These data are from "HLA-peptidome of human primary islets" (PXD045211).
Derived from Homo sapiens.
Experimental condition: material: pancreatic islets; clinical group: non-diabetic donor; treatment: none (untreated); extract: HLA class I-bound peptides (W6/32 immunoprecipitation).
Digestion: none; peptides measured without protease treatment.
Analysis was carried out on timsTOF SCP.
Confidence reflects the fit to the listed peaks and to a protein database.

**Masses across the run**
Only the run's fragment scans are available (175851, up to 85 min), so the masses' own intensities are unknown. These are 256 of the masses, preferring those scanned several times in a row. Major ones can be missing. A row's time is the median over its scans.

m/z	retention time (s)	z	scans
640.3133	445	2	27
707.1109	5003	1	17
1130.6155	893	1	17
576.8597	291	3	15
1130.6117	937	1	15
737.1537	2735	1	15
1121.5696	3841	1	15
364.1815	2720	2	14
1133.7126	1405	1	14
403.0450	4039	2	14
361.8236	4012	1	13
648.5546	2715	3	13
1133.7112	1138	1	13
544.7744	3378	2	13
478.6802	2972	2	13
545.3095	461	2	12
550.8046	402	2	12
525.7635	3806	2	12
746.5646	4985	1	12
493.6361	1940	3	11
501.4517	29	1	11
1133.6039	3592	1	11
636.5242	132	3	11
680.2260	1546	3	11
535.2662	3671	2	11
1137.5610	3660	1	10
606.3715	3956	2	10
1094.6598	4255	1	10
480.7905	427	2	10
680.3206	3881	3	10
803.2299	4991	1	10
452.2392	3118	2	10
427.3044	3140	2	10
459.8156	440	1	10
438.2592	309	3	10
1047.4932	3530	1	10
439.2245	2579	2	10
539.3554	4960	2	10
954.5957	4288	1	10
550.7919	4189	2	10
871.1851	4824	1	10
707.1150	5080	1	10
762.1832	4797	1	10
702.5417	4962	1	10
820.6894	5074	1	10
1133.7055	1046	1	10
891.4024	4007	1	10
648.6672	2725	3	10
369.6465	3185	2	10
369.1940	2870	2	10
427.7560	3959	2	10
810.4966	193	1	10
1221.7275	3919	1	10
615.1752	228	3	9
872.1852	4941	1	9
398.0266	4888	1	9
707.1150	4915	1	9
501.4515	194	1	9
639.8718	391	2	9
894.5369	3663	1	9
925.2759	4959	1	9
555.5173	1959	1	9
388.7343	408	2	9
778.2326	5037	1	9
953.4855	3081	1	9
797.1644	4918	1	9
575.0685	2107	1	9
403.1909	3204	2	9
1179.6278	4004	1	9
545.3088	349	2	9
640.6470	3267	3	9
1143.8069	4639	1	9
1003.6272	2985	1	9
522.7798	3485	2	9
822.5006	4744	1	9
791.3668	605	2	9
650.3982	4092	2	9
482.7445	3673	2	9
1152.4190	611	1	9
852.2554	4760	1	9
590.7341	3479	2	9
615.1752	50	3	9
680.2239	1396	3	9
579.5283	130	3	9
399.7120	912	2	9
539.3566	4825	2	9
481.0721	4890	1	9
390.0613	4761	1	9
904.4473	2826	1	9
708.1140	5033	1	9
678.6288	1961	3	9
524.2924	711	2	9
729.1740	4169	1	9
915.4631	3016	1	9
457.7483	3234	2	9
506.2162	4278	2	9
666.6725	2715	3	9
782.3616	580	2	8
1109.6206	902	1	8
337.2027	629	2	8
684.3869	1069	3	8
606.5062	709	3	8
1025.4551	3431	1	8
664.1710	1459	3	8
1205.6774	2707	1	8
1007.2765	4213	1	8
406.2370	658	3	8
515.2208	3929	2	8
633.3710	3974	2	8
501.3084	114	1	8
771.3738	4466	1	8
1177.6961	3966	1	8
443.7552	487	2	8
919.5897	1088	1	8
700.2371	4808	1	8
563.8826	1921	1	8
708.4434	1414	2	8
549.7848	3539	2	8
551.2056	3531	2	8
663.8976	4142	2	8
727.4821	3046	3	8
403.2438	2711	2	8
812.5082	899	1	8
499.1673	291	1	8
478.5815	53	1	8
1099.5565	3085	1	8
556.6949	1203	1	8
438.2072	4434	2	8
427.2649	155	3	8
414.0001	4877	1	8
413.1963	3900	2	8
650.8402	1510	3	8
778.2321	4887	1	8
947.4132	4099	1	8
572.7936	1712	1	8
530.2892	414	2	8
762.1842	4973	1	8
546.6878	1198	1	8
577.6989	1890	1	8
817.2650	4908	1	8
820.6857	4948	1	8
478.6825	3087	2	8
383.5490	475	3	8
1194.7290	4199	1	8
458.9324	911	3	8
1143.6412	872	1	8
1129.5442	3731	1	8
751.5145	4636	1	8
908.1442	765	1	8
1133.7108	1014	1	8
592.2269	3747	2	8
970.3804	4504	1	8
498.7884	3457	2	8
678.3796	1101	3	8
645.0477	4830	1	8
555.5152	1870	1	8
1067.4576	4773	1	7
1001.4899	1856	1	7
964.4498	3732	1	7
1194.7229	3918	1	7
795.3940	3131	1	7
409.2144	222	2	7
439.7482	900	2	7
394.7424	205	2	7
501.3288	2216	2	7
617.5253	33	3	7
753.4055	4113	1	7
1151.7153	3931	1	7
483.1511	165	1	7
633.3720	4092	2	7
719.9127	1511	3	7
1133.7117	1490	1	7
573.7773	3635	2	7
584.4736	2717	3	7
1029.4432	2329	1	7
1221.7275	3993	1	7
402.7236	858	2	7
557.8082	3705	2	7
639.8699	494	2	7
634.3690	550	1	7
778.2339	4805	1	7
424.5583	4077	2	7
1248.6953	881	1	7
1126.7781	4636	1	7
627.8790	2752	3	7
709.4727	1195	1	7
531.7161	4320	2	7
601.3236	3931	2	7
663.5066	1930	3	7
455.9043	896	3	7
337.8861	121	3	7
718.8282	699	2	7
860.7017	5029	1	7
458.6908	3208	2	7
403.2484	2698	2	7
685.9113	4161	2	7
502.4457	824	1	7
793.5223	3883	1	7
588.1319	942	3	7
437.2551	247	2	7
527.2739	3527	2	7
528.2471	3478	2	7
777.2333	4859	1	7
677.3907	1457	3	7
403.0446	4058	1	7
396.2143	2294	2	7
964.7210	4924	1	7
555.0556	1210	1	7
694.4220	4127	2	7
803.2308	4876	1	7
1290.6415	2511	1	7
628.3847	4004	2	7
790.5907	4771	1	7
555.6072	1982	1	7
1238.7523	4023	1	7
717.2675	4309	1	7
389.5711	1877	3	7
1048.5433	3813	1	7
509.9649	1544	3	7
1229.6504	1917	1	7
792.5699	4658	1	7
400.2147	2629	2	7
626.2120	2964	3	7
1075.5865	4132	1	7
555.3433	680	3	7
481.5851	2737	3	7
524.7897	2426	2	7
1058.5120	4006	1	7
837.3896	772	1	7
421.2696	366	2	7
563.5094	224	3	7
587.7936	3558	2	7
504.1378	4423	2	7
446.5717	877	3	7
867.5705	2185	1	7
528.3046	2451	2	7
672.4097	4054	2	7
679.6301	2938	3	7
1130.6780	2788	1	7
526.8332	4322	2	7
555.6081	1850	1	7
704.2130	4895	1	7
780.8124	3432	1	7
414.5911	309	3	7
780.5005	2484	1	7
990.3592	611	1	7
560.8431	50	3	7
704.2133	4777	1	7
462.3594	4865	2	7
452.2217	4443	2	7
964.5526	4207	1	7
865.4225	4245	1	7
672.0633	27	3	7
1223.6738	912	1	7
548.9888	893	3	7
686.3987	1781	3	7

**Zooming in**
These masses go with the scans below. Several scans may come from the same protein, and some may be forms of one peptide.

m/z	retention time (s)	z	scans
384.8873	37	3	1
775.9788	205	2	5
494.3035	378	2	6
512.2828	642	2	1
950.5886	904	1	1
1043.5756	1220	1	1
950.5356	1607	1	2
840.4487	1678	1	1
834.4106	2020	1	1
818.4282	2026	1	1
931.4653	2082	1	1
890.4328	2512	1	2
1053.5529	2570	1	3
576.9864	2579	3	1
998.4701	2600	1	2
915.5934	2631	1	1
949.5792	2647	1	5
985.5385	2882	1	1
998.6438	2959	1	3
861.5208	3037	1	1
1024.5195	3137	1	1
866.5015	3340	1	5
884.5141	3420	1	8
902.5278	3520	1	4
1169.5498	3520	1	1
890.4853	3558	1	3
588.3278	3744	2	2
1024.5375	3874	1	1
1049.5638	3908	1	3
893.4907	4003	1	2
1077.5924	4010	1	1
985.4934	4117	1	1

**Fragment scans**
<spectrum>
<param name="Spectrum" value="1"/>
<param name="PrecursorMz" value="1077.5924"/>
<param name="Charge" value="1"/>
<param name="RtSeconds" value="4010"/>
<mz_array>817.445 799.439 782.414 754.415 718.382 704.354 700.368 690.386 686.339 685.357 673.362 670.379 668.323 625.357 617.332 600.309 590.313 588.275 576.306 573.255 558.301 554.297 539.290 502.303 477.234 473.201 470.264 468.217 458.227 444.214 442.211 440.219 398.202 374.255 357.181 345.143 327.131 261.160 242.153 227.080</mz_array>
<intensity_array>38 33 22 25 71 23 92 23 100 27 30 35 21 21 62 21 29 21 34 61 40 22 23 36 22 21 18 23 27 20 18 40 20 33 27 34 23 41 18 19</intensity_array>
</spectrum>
Candidates:
* FLLQDTVEL (prob. 99%)
Source protein: Eukaryotic translation initiation factor 4 gamma 2 (EIF4G2, P78344)
Annotation: y5 (576.306), y6 (704.354), b2 (261.160), b3 (374.255), b4 (502.303), b5 (617.332), b6 (718.382), b7 (817.445), y6-H2O (686.339), b5-NH3 (600.309), b6-H2O (700.368), b7-H2O (799.439), a6 (690.386), internal LQ (242.153), internal QDT-H2O (327.131), internal QDT (345.143), internal LQD (357.181), internal QDTV (444.214), internal LQDT (458.227), internal LLQD (470.264)

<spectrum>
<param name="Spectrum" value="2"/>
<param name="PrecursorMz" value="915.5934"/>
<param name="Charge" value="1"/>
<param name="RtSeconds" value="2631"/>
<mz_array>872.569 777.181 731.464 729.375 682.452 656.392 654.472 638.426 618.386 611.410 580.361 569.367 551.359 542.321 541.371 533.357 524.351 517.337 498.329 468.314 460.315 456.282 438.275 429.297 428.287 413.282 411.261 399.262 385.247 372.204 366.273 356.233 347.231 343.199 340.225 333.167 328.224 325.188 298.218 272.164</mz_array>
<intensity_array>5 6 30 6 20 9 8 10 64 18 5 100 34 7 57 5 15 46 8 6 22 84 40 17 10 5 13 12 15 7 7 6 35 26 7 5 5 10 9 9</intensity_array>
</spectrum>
Candidates:
* ALLTGIISK (prob. 99%)
Source protein: Nuclear pore complex protein Nup205 (NUP205, Q92621)
Annotation: y3 (347.231), y4 (460.315), y5 (517.337), y6 (618.386), y7 (731.464), b3 (298.218), b4 (399.262), b5 (456.282), b6 (569.367), b7 (682.452), b5-H2O (438.275), b6-H2O (551.359), a5 (428.287), a6 (541.371), internal LTG (272.164), internal LLT (328.224), internal LLTG (385.247)

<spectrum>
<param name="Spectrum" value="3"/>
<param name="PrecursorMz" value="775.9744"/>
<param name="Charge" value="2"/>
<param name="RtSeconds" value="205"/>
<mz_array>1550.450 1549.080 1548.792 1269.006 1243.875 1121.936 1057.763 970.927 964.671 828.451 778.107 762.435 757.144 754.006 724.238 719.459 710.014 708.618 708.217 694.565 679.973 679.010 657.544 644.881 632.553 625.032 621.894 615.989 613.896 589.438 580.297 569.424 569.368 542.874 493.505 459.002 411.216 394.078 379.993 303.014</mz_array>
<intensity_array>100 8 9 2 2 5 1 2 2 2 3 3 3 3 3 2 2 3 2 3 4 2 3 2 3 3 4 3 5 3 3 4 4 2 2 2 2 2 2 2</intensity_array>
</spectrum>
Candidates: none found

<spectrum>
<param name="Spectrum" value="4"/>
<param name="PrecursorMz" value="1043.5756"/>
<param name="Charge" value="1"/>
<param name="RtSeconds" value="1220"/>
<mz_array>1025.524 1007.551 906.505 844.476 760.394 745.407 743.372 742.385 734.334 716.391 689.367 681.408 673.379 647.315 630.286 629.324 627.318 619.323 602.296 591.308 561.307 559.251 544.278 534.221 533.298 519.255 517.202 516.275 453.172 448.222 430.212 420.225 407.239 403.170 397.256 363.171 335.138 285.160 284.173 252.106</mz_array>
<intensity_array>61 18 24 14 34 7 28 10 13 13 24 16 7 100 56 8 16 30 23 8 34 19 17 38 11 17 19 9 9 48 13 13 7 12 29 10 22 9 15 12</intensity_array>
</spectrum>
Candidates:
* AQYGNILKH (prob. 99%)
Source protein: Nucleoporin NUP35 (NUP35, Q8NFH5)
Annotation: y2 (284.173), y3 (397.256), y6 (681.408), y7 (844.476), b3 (363.171), b5 (534.221), b6 (647.315), b7 (760.394), b4-NH3 (403.170), b5-NH3 (517.202), b6-H2O (629.324), b6-NH3 (630.286), b7-H2O (742.385), b7-NH3 (743.372), a6 (619.323), p-H2O (1025.524), internal GNI (285.160), internal YGN (335.138), internal YGNI (448.222)

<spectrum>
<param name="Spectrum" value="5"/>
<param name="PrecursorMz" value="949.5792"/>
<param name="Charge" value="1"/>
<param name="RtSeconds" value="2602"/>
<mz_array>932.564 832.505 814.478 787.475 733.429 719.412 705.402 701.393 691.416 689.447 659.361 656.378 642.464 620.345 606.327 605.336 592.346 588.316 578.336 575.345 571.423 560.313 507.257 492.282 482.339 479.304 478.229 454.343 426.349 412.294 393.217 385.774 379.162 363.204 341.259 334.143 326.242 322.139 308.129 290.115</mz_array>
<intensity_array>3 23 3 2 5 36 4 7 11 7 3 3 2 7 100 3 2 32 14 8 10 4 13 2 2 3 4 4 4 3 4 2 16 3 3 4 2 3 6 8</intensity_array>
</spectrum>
Candidates:
* GSYAKVLLV (prob. 99%)
Source protein: Protein kinase C iota type (PRKCI, P41743) (or a close relative)
Annotation: y5 (571.423), y6 (642.464), b3 (308.129), b4 (379.162), b5 (507.257), b6 (606.327), b7 (719.412), b8 (832.505), y3-H2O (326.242), b6-H2O (588.316), b7-H2O (701.393), b8-H2O (814.478), a6 (578.336), a7 (691.416), p-NH3 (932.564), internal SYA (322.139), internal KVL (341.259), internal YAK (363.204), internal AKVL (412.294), internal KVLL (454.343)

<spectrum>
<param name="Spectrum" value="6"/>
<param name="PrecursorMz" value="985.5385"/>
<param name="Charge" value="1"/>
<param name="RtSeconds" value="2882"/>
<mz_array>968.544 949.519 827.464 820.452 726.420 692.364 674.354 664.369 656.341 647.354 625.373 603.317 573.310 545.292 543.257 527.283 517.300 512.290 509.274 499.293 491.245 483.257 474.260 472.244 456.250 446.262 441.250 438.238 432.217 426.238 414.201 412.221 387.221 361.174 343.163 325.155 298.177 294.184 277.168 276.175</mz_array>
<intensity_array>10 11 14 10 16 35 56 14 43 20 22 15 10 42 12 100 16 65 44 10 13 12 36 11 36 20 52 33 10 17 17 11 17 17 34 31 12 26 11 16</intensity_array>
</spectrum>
Candidates:
* GTTTLAFKF (prob. 99%)
Source protein: Proteasome subunit beta type-5 (PSMB5, P28074) (or a close relative)
Annotation: y2 (294.184), y3 (441.250), y4 (512.290), y5 (625.373), y6 (726.420), y7 (827.464), b4 (361.174), b5 (474.260), b6 (545.292), b7 (692.364), b8 (820.452), y2-H2O (276.175), b4-H2O (343.163), b5-H2O (456.250), b6-H2O (527.283), b7-H2O (674.354), a5 (446.262), a6 (517.300), a7 (664.369), internal TTLA (387.221)

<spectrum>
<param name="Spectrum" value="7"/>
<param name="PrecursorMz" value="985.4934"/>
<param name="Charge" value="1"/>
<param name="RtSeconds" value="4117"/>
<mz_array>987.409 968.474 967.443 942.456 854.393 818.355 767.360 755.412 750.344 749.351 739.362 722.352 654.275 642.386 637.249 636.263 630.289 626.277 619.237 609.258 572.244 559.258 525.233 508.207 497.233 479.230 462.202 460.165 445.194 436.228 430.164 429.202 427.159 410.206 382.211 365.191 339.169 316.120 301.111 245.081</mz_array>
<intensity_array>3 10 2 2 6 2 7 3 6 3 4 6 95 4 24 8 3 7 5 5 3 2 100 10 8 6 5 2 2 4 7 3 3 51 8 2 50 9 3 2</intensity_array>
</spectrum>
Candidates:
* [-17.0265]-QLNADEISL (prob. 99%)
Source protein: Eukaryotic translation initiation factor 4 gamma 2 (EIF4G2, P78344)
Annotation: b3 (339.169), b4 (410.206), b5 (525.233), b6 (654.275), b7 (767.360), b8 (854.393), b5-NH3 (508.207), b6-H2O (636.263), b6-NH3 (637.249), b7-H2O (749.351), a4 (382.211), a5 (497.233), a6 (626.277), a7 (739.362), internal DE (245.081), internal NAD (301.111), internal ADE (316.120), internal ADEI (429.202), internal NADE (430.164), internal DEIS (445.194)

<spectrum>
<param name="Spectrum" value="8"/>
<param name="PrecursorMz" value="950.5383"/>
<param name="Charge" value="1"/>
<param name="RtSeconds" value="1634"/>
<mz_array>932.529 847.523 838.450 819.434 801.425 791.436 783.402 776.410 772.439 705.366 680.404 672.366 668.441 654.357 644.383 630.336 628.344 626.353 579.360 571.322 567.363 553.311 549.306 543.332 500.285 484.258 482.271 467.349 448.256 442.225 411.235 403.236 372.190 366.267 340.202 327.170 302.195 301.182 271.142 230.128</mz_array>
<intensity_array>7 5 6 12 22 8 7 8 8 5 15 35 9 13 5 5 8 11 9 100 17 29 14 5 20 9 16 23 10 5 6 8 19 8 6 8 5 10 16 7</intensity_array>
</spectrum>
Candidates:
* AAQTKATFL (prob. 99%)
Source protein: 26S proteasome regulatory subunit 6A (PSMC3, P17980)
Annotation: y5 (579.360), y6 (680.404), b3 (271.142), b4 (372.190), b5 (500.285), b6 (571.322), b7 (672.366), b8 (819.434), y7-NH3 (791.436), b5-H2O (482.271), b6-H2O (553.311), b7-H2O (654.357), b8-H2O (801.425), a6 (543.332), a7 (644.383), p-H2O (932.529), internal KATF (448.256)

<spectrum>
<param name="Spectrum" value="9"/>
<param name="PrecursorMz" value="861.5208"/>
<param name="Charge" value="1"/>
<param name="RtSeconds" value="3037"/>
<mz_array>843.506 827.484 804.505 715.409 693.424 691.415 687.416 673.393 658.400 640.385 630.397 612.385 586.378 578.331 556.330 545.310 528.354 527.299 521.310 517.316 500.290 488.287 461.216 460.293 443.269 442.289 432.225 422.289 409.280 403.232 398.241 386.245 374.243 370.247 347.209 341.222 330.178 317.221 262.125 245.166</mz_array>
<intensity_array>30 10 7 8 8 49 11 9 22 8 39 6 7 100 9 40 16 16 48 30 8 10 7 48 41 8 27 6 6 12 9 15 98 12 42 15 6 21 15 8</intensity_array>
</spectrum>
Candidates:
* GLLGFGLGK (prob. 99%)
Source protein: OCIA domain-containing protein 2 (OCIAD2, Q56VL3)
Annotation: y3 (317.221), y4 (374.243), y5 (521.310), y6 (578.331), y7 (691.415), y8 (804.505), b4 (341.222), b5 (488.287), b6 (545.310), b7 (658.400), b8 (715.409), b6-H2O (527.299), b7-H2O (640.385), a5 (460.293), a6 (517.316), a7 (630.397), a8 (687.416), p-H2O (843.506)

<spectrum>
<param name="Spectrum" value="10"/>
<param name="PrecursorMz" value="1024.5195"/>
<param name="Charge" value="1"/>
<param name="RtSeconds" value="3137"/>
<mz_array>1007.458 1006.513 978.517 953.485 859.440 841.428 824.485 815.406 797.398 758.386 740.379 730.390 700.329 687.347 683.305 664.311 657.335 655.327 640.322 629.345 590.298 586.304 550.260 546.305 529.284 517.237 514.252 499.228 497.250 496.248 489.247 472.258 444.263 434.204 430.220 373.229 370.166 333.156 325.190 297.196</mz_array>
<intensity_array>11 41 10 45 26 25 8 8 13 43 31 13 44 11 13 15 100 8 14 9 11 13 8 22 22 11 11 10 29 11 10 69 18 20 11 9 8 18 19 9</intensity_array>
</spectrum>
Candidates:
* APGVFGQTTF (prob. 99%)
Source protein: Nuclear pore complex protein Nup214 (NUP214, P35658)
Annotation: y4 (496.248), y6 (700.329), y9 (953.485), b4 (325.190), b5 (472.258), b6 (529.284), b7 (657.335), b8 (758.386), b9 (859.440), y6-NH3 (683.305), b7-NH3 (640.322), b8-H2O (740.379), b9-H2O (841.428), a4 (297.196), a5 (444.263), a7 (629.345), a8 (730.390), p-H2O (1006.513), internal FGQ (333.156), internal FGQT (434.204), internal PGVFGQ (586.304)

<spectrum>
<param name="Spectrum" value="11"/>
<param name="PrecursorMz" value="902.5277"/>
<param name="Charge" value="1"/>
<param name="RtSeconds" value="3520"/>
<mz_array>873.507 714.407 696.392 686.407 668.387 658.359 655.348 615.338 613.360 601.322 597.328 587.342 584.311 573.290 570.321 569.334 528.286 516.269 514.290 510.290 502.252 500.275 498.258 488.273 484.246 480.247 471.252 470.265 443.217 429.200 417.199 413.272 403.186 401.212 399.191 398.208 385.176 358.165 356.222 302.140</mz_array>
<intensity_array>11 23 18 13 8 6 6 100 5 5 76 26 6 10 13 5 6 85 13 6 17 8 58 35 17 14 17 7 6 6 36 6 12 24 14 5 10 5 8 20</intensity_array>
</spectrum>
Candidates:
* TLSDVVVGL (prob. 99%)
Source protein: Elongator complex protein 4 (ELP4, Q96EB1)
Annotation: b4 (417.199), b5 (516.269), b6 (615.338), b7 (714.407), b4-H2O (399.191), b5-H2O (498.258), b6-H2O (597.328), b7-H2O (696.392), a5 (488.273), a6 (587.342), a7 (686.407), internal SDV (302.140)

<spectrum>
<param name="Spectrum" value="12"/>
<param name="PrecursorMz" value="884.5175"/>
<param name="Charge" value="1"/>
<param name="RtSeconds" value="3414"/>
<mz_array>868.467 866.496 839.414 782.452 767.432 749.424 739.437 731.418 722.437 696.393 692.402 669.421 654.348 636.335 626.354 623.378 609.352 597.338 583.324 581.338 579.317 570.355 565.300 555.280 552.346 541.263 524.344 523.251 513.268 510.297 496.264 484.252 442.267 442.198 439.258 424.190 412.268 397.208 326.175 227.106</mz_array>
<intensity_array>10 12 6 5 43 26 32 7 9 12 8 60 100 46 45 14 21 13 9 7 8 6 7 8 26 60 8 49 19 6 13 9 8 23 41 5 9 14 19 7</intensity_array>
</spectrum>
Candidates:
* GSAPEVLLV (prob. 99%)
Source protein: Tripartite motif-containing protein 3 (TRIM3, O75382)
Annotation: y6 (669.421), b5 (442.198), b6 (541.263), b7 (654.348), b8 (767.432), b6-H2O (523.251), b7-H2O (636.335), b8-H2O (749.424), a6 (513.268), a7 (626.354), a8 (739.437), p-H2O (866.496), internal PE (227.106), internal PEV (326.175), internal APEV (397.208), internal PEVL (439.258), internal PEVLL (552.346)

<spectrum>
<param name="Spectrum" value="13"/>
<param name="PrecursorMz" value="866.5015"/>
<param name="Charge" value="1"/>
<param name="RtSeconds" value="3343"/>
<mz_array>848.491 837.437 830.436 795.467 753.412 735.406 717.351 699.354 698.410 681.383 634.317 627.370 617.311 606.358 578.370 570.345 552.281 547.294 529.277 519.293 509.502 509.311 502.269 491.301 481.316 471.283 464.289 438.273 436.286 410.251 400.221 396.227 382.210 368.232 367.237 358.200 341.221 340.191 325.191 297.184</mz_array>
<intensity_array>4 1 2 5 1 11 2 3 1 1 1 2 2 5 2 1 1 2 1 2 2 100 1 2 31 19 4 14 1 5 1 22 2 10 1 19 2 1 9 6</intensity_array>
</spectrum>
Candidates:
* APAGVLPEL (prob. 99%)
Source protein: Zinc finger and SCAN domain-containing protein 18 (ZSCAN18, Q8TBC5)
Annotation: y3 (358.200), y4 (471.283), y5 (570.345), y6 (627.370), y7 (698.410), y8 (795.467), b5 (396.227), b6 (509.311), b7 (606.358), b8 (735.406), y3-H2O (340.191), b6-H2O (491.301), a5 (368.232), a6 (481.316), a7 (578.370), p-H2O (848.491), internal PAGV (325.191), internal AGVL (341.221), internal GVLP (367.237), internal PAGVL (438.273)

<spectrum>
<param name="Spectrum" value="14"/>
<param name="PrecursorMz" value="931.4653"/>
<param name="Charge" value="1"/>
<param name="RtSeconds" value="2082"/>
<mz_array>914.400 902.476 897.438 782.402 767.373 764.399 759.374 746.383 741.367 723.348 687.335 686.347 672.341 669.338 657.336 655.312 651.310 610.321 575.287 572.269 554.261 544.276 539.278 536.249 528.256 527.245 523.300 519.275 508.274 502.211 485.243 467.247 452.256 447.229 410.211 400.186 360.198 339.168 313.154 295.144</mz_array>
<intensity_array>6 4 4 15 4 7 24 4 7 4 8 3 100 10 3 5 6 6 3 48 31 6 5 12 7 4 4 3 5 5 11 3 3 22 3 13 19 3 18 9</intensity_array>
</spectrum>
Candidates:
* ATSPQSPLM (prob. 99%)
Source protein: HMG box-containing protein 1 (HBP1, O60381)
Annotation: y3 (360.198), y4 (447.229), y5 (575.287), y6 (672.341), y7 (759.374), b5 (485.243), b6 (572.269), b8 (782.402), y6-NH3 (655.312), y7-H2O (741.367), b4-H2O (339.168), b6-H2O (554.261), b7-H2O (651.310), b8-H2O (764.399), a6 (544.276), internal SPQ-H2O (295.144), internal SPQ (313.154), internal SPQS (400.186), internal PQSP (410.211)

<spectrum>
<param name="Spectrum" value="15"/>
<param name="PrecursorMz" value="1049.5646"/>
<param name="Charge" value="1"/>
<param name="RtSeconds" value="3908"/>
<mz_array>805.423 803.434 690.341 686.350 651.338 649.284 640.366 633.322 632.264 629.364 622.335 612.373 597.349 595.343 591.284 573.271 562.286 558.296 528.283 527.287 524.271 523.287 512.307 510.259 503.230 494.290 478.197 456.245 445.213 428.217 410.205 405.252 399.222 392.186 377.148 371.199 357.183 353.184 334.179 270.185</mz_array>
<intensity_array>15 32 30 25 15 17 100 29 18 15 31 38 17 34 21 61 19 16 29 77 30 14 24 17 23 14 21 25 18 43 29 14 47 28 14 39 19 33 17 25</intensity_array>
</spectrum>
Candidates:
* GLVEQLYDL (prob. 99%)
Source protein: Nucleolar complex protein 2 homolog (NOC2L, Q9Y3T9)
Annotation: y3 (410.205), y4 (523.287), y5 (651.338), b3 (270.185), b4 (399.222), b5 (527.287), b6 (640.366), b7 (803.434), y3-H2O (392.186), y5-H2O (633.322), b5-NH3 (510.259), b6-H2O (622.335), a6 (612.373), internal EQL-H2O (353.184), internal VEQ (357.183), internal EQL (371.199), b5 iso1 (528.283)

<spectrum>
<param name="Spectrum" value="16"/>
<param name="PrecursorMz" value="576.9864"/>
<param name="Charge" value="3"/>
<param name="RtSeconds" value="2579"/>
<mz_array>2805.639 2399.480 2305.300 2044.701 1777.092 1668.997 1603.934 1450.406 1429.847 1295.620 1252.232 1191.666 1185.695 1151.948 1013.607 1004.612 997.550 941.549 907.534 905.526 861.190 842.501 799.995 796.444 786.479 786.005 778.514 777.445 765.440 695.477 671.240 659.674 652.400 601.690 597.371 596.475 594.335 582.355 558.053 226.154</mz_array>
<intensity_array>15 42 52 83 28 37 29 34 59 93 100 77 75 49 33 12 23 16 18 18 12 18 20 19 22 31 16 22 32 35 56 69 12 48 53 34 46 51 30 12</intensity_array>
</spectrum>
Candidates: unassigned

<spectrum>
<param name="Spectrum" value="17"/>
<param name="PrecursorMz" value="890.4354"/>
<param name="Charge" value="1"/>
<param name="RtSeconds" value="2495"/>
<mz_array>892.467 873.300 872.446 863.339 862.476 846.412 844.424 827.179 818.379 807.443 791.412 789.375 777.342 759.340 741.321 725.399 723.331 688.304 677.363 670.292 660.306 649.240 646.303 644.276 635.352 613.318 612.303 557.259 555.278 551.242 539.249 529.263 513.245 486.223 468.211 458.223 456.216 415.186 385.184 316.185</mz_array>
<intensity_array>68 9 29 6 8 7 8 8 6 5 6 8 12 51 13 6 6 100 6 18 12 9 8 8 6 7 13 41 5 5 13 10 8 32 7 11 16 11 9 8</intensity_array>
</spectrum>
Candidates:
* TPDTAAMAL (prob. 99%)
Source protein: Gamma-soluble NSF attachment protein (NAPG, Q99747)
Annotation: b4 (415.186), b5 (486.223), b6 (557.259), b7 (688.304), b8 (759.340), b5-H2O (468.211), b6-H2O (539.249), b7-H2O (670.292), b8-H2O (741.321), a5 (458.223), a6 (529.263), a7 (660.306), internal PDTAA (456.216)

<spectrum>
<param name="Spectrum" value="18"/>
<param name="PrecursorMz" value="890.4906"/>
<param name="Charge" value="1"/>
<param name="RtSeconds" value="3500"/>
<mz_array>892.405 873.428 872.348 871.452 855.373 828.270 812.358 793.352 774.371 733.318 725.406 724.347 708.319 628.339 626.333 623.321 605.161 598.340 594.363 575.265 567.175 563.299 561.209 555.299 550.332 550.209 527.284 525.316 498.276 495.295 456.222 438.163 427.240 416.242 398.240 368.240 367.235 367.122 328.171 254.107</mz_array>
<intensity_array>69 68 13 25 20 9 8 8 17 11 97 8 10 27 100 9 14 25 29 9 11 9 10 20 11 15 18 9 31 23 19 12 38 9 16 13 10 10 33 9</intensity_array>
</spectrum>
Candidates:
* MPVVAGAVF (prob. 99%)
Source protein: Nuclear pore complex protein Nup205 (NUP205, Q92621)
Annotation: b3 (328.171), b4 (427.240), b5 (498.276), b6 (555.299), b7 (626.333), b8 (725.406), a7 (598.340), internal PVVA (367.235), internal PVVAGA (495.295)

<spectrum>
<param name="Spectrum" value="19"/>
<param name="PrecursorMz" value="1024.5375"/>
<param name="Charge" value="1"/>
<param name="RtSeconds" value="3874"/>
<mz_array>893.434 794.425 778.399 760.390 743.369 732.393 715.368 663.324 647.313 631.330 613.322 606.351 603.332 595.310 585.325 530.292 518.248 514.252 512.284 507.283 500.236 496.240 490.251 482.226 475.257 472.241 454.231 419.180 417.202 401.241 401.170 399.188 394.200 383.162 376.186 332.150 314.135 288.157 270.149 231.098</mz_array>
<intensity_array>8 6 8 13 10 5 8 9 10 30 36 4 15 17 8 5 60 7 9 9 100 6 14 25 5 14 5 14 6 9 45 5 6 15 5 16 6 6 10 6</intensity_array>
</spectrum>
Candidates:
* TETSVIFDI (prob. 99%)
Source protein: Regulator of MON1-CCZ1 complex (RMC1, Q96DM3)
Annotation: y3 (394.200), y4 (507.283), y5 (606.351), y7 (794.425), b2 (231.098), b3 (332.150), b4 (419.180), b5 (518.248), b6 (631.330), b7 (778.399), b8 (893.434), y3-H2O (376.186), b4-H2O (401.170), b5-H2O (500.236), b6-H2O (613.322), b7-H2O (760.390), a5 (490.251), a6 (603.332), internal TSV-H2O (270.149), internal TSV (288.157), internal TSVI (401.241), internal ETSV (417.202), internal VIFD (475.257)

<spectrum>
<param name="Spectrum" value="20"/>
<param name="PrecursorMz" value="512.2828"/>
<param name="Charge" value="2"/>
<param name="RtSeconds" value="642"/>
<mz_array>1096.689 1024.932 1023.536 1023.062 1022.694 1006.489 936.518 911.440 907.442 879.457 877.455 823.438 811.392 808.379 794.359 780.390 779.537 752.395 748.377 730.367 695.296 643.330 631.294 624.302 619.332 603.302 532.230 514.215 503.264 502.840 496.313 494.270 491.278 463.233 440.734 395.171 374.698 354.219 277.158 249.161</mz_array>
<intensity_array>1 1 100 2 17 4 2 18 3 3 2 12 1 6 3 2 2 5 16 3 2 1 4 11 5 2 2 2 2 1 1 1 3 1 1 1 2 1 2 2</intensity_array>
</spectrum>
Candidates:
* SLAKGGFSEK (prob. 95%)
Source protein: Microtubule-actin cross-linking factor 1, isoforms 6/7 (MACF1, O94854)
Annotation: y6 (624.302), y7 (752.395), y8 (823.438), y9 (936.518), b8 (748.377), b8 2+ (374.698), b9 (877.455), b8-H2O (730.367), p-H2O 2+ (503.264)

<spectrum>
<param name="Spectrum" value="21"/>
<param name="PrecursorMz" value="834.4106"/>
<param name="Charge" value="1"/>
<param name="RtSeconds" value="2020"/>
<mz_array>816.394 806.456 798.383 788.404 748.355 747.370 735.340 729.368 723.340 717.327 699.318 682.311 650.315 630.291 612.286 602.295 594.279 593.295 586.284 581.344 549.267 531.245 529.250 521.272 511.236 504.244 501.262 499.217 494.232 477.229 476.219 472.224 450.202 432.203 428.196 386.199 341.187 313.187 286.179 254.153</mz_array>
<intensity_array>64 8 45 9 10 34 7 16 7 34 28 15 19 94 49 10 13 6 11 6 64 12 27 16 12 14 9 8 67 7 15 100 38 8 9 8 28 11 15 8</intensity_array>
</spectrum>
Candidates:
* SPGVMGTSV (prob. 99%)
Source protein: Nuclear pore complex protein Nup214 (NUP214, P35658)
Annotation: y5 (494.232), y6 (593.295), y7 (650.315), y8 (747.370), b4 (341.187), b5 (472.224), b6 (529.250), b7 (630.291), b8 (717.327), y5-H2O (476.219), y8-H2O (729.368), b6-H2O (511.236), b7-H2O (612.286), b8-H2O (699.318), a4 (313.187), a7 (602.295), p-H2O (816.394), internal PGV (254.153), y5-H2O iso1 (477.229)

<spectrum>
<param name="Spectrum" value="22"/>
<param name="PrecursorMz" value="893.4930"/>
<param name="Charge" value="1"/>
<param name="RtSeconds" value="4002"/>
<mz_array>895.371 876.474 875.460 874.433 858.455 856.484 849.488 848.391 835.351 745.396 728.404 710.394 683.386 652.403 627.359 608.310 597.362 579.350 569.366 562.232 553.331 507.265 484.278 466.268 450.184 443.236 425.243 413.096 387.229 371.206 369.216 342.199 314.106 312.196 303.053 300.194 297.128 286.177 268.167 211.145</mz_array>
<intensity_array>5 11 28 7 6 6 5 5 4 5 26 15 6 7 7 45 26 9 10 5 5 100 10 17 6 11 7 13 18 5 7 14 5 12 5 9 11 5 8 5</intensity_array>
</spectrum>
Candidates:
* ATITPLMF (prob. 95%)
Source protein: Proton-coupled folate transporter (SLC46A1, Q96NT5)
Annotation: y2 (297.128), y4 (507.265), y5 (608.310), b3 (286.177), b4 (387.229), b5 (484.278), b6 (597.362), b7 (728.404), b4-H2O (369.216), b5-H2O (466.268), b6-H2O (579.350), b7-H2O (710.394), a6 (569.366), internal PL (211.145), internal ITP (312.196), internal TPLM (443.236)

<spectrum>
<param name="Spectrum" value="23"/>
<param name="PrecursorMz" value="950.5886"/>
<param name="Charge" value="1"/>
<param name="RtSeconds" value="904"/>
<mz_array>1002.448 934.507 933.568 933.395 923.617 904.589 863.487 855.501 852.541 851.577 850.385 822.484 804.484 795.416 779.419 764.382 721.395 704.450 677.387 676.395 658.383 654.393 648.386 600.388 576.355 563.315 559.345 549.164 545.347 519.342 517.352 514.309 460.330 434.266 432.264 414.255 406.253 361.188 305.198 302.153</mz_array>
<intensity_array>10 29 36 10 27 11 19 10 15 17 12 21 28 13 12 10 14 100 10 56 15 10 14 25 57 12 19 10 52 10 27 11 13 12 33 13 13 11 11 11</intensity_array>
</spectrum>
Candidates:
* VFKGIMKK (prob. 99%)
Source protein: ATP-dependent RNA helicase DDX54 (DDX54, Q8TDD1)
Annotation: y3 (406.253), y4 (519.342), y5 (576.355), y6 (704.450), b4 (432.264), b5 (545.347), b6 (676.395), b7 (804.484), y5-NH3 (559.345), b4-H2O (414.255), b6-H2O (658.383), a5 (517.352), a6 (648.386), p-NH3 (933.568), internal GIM (302.153), b6 iso1 (677.387)

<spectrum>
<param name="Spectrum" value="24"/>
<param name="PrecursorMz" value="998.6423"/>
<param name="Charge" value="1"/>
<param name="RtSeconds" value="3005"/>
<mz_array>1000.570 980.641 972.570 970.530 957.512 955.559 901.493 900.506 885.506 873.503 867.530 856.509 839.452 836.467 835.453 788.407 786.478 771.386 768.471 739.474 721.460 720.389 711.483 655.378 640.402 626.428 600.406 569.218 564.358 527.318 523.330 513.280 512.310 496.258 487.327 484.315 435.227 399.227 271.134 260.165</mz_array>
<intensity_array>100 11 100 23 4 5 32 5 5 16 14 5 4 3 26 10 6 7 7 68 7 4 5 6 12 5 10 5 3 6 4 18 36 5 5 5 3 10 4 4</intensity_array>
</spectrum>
Candidates:
* VLADLKVQL (prob. 95%)
Source protein: Prefoldin subunit 4 (PFDN4, Q9NQP4)
Annotation: y2 (260.165), y4 (487.327), y5 (600.406), y7 (786.478), b4 (399.227), b5 (512.310), b6 (640.402), b7 (739.474), b8 (867.530), y7-H2O (768.471), b7-H2O (721.460), a5 (484.315), a7 (711.483), p-H2O (980.641)

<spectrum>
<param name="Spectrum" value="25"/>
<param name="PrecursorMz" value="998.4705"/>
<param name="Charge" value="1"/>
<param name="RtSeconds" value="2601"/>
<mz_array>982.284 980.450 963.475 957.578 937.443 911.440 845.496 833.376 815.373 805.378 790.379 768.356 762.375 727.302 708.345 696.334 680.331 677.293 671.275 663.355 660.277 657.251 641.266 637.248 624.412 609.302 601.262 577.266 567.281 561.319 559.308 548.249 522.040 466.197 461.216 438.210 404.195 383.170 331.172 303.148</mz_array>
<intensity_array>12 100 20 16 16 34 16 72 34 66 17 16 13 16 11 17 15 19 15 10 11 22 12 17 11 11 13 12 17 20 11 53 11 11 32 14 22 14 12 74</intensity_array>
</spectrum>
Candidates:
* [-17.0265]-QPLESGTHF (prob. 99%)
Source protein: Eukaryotic translation initiation factor 4 gamma 2 (EIF4G2, P78344)
Annotation: y2 (303.148), y3 (404.195), y4 (461.216), y5 (548.249), y6 (677.293), y7 (790.379), b8 (833.376), b6-H2O (577.266), b8-H2O (815.373), a8 (805.378), p-H2O (980.450), internal SGTH (383.170)

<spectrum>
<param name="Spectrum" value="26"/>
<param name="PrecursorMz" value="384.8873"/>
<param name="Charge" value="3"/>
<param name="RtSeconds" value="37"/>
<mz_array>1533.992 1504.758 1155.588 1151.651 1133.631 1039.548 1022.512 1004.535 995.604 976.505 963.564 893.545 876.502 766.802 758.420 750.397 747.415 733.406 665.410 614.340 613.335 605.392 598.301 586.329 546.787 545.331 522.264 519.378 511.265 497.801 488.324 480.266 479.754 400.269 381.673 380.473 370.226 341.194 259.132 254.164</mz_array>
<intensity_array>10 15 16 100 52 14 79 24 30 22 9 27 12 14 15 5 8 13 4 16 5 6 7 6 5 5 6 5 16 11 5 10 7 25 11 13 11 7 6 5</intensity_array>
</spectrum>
Candidates:
* LFPYSGDKIL (prob. 85%)
Source protein: Versican core protein (VCAN, P13611)
Annotation: y4 (488.324), y5 (545.331), y9 (1039.548), b9 2+ (511.265), y6-H2O (614.340), y9-NH3 (1022.512), b9-NH3 (1004.535)

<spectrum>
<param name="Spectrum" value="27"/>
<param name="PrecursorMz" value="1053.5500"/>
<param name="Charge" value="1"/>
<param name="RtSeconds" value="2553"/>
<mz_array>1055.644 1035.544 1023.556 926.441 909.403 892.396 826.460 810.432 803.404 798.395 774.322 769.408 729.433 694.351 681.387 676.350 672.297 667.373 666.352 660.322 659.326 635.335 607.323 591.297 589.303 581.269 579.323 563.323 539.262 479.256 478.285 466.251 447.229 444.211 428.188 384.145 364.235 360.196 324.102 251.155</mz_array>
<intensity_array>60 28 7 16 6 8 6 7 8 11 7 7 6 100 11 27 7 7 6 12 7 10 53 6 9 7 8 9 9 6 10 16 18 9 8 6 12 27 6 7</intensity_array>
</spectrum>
Candidates:
* HLLNESPML (prob. 99%)
Source protein: Nuclear pore complex protein Nup205 (NUP205, Q92621)
Annotation: y3 (360.196), y4 (447.229), y7 (803.404), b2 (251.155), b3 (364.235), b4 (478.285), b5 (607.323), b6 (694.351), y6-H2O (672.297), b5-H2O (589.303), b6-H2O (676.350), a5 (579.323), a6 (666.352), p-H2O (1035.544), internal LNES (444.211)

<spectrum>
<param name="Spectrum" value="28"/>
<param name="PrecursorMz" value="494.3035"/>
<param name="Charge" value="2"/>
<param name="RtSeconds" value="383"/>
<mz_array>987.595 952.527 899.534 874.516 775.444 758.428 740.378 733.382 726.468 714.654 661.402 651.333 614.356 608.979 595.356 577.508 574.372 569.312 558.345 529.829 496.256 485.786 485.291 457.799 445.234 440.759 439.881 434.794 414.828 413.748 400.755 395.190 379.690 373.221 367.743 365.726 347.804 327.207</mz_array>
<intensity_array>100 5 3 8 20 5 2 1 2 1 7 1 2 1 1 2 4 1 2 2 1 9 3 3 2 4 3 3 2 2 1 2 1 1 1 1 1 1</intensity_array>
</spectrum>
Candidates:
* IVNSKAISR (prob. 98%)
Source protein: Receptor-interacting serine/threonine-protein kinase 3 (RIPK3, Q9Y572)
Annotation: y5 (574.372), y6 (661.402), y7 (775.444), y8 (874.516), b3 (327.207), b7 (726.468), y7-NH3 (758.428), b6-H2O (595.356), p-H2O 2+ (485.291), p-NH3 2+ (485.786), p (987.595)

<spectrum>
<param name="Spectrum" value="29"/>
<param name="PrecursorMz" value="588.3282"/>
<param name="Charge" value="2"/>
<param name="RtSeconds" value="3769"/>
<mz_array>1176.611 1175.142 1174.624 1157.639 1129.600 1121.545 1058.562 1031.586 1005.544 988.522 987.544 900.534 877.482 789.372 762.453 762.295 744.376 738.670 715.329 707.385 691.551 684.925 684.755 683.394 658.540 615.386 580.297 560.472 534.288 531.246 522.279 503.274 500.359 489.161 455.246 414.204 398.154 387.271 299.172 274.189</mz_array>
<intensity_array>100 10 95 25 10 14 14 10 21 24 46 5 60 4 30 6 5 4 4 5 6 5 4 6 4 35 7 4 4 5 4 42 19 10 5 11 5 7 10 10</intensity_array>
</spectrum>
Candidates:
* GLQDFDLLRV (prob. 50%)
* GLQDFDLIRV (prob. 50%)
Source protein: Protein kinase C iota type (PRKCI, P41743) (or a close relative)
Annotation (first sequence): y2 (274.189), y3 (387.271), y4 (500.359), y5 (615.386), y6 (762.453), y7 (877.482), y8 (1005.544), y8 2+ (503.274), b3 (299.172), b4 (414.204), b7 (789.372), b9 (1058.562), y8-H2O (987.544), y8-NH3 (988.522)

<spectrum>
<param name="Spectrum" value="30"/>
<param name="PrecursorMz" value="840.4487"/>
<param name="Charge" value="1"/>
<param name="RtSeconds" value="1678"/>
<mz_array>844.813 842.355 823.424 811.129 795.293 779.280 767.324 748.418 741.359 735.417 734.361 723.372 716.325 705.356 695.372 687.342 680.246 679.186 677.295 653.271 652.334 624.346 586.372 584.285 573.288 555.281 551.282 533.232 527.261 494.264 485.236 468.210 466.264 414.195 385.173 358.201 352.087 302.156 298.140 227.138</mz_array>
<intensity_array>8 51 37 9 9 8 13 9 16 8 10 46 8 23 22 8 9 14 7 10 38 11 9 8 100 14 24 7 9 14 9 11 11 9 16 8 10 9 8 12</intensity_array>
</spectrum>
Candidates:
* VPAPEGTAV (prob. 99%)
Source protein: Microtubule-actin cross-linking factor 1, isoforms 6/7 (MACF1, O94854)
Annotation: y6 (573.288), b5 (494.264), b6 (551.282), b7 (652.334), b8 (723.372), y6-H2O (555.281), b8-H2O (705.356), a5 (466.264), a7 (624.346), a8 (695.372), p-NH3 (823.424), internal APE (298.140), internal PEGT (385.173)

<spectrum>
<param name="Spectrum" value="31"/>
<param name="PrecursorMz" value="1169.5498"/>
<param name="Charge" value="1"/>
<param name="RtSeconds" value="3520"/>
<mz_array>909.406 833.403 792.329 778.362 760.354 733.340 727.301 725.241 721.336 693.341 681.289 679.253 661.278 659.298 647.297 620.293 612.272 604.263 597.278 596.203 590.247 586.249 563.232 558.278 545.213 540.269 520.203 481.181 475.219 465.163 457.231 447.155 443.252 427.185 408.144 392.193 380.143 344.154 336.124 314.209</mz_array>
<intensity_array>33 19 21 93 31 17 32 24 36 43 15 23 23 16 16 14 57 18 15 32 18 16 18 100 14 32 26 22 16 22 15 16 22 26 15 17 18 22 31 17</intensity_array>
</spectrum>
Candidates:
* TLVEDYGMEL (prob. 99%)
Source protein: 26S proteasome non-ATPase regulatory subunit 12 (PSMD12, O00232)
Annotation: y5 (612.272), y6 (727.301), b3 (314.209), b4 (443.252), b5 (558.278), b6 (721.336), b7 (778.362), b8 (909.406), b5-H2O (540.269), b7-H2O (760.354), a6 (693.341), internal DYG (336.124), internal EDY (408.144), internal LVED (457.231), internal EDYG (465.163), internal YGME (481.181)

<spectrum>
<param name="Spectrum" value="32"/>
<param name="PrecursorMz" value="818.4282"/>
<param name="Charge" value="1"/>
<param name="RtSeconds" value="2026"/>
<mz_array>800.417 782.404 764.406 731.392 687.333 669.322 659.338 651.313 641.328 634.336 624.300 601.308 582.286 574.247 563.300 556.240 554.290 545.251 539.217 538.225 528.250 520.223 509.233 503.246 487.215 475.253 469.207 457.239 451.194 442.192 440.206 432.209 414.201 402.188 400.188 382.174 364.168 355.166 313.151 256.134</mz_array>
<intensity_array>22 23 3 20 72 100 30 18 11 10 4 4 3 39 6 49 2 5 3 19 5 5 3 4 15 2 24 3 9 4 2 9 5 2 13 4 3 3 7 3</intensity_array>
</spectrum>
Candidates:
* SPAGSSSIL (prob. 99%)
Source protein: Zinc finger and SCAN domain-containing protein 18 (ZSCAN18, Q8TBC5)
Annotation: y6 (563.300), y7 (634.336), y8 (731.392), b3 (256.134), b4 (313.151), b5 (400.188), b6 (487.215), b7 (574.247), b8 (687.333), b5-H2O (382.174), b6-H2O (469.207), b7-H2O (556.240), b8-H2O (669.322), a8 (659.338), p-H2O (800.417)

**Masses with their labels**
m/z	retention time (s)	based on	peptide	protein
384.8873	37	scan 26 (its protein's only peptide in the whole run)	LFPYSGDKIL	VCAN (rests on one peptide)
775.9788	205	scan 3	unknown	-
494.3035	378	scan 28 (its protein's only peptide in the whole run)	IVNSKAISR	RIPK3 (rests on one peptide)
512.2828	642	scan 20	SLAKGGFSEK	MACF1
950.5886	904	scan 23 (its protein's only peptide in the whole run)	VFKGIMKK	DDX54 (rests on one peptide)
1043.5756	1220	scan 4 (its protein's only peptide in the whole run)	AQYGNILKH	NUP35 (rests on one peptide)
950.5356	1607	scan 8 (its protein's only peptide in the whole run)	AAQTKATFL	PSMC3 (rests on one peptide)
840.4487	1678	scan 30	VPAPEGTAV	MACF1
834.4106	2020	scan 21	SPGVMGTSV	NUP214
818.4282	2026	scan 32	SPAGSSSIL	ZSCAN18
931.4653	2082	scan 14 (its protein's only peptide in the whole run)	ATSPQSPLM	HBP1 (rests on one peptide)
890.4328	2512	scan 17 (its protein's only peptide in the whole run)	TPDTAAMAL	NAPG (rests on one peptide)
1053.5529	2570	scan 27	HLLNESPML	NUP205
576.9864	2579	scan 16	unknown	-
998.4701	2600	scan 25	[-17.0265]-QPLESGTHF	EIF4G2
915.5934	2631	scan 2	ALLTGIISK	NUP205
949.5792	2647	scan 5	GSYAKVLLV	PRKCI (or a close relative)
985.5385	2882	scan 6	GTTTLAFKF	PSMB5 (or a close relative)
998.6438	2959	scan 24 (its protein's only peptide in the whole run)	VLADLKVQL	PFDN4 (rests on one peptide)
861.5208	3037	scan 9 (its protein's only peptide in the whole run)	GLLGFGLGK	OCIAD2 (rests on one peptide)
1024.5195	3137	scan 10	APGVFGQTTF	NUP214
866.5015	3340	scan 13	APAGVLPEL	ZSCAN18
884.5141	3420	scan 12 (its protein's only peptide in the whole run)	GSAPEVLLV	TRIM3 (rests on one peptide)
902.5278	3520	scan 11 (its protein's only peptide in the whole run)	TLSDVVVGL	ELP4 (rests on one peptide)
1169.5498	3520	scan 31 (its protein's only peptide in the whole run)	TLVEDYGMEL	PSMD12 (rests on one peptide)
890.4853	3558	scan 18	MPVVAGAVF	NUP205
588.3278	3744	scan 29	GLQDFDLLRV (I or L uncertain)	PRKCI (or a close relative)
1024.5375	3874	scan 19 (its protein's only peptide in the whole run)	TETSVIFDI	RMC1 (rests on one peptide)
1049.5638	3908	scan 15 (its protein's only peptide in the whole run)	GLVEQLYDL	NOC2L (rests on one peptide)
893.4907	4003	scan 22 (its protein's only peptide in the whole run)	ATITPLMF	SLC46A1 (rests on one peptide)
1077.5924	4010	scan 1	FLLQDTVEL	EIF4G2
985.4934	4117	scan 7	[-17.0265]-QLNADEISL	EIF4G2

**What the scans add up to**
- Scans 1, 7 and 25: 3 peptides of Eukaryotic translation initiation factor 4 gamma 2 (EIF4G2, P78344). These scans cover residues 296-304, 466-474 and 663-671 of its 907 residues.
- Scans 2, 18 and 27: 3 peptides of Nuclear pore complex protein Nup205 (NUP205, Q92621). These scans cover residues 808-816, 1332-1340 and 1674-1682 of its 2012 residues.
- Scans 5 and 29: 2 peptides of Protein kinase C iota type (PRKCI, P41743). These scans cover residues 250-259 and 263-271 of its 596 residues. Each could also come from a close relative.
- Scans 10 and 21: 2 peptides of Nuclear pore complex protein Nup214 (NUP214, P35658). These scans cover residues 1045-1053 and 1717-1726 of its 2090 residues.
- Scans 13 and 32: 2 peptides of Zinc finger and SCAN domain-containing protein 18 (ZSCAN18, Q8TBC5). These scans cover residues 140-148 and 296-304 of its 510 residues.
- Scans 20 and 30: 2 peptides of Microtubule-actin cross-linking factor 1, isoforms 6/7 (MACF1, O94854). These scans cover residues 265-274 and 863-871 of its 3515 residues.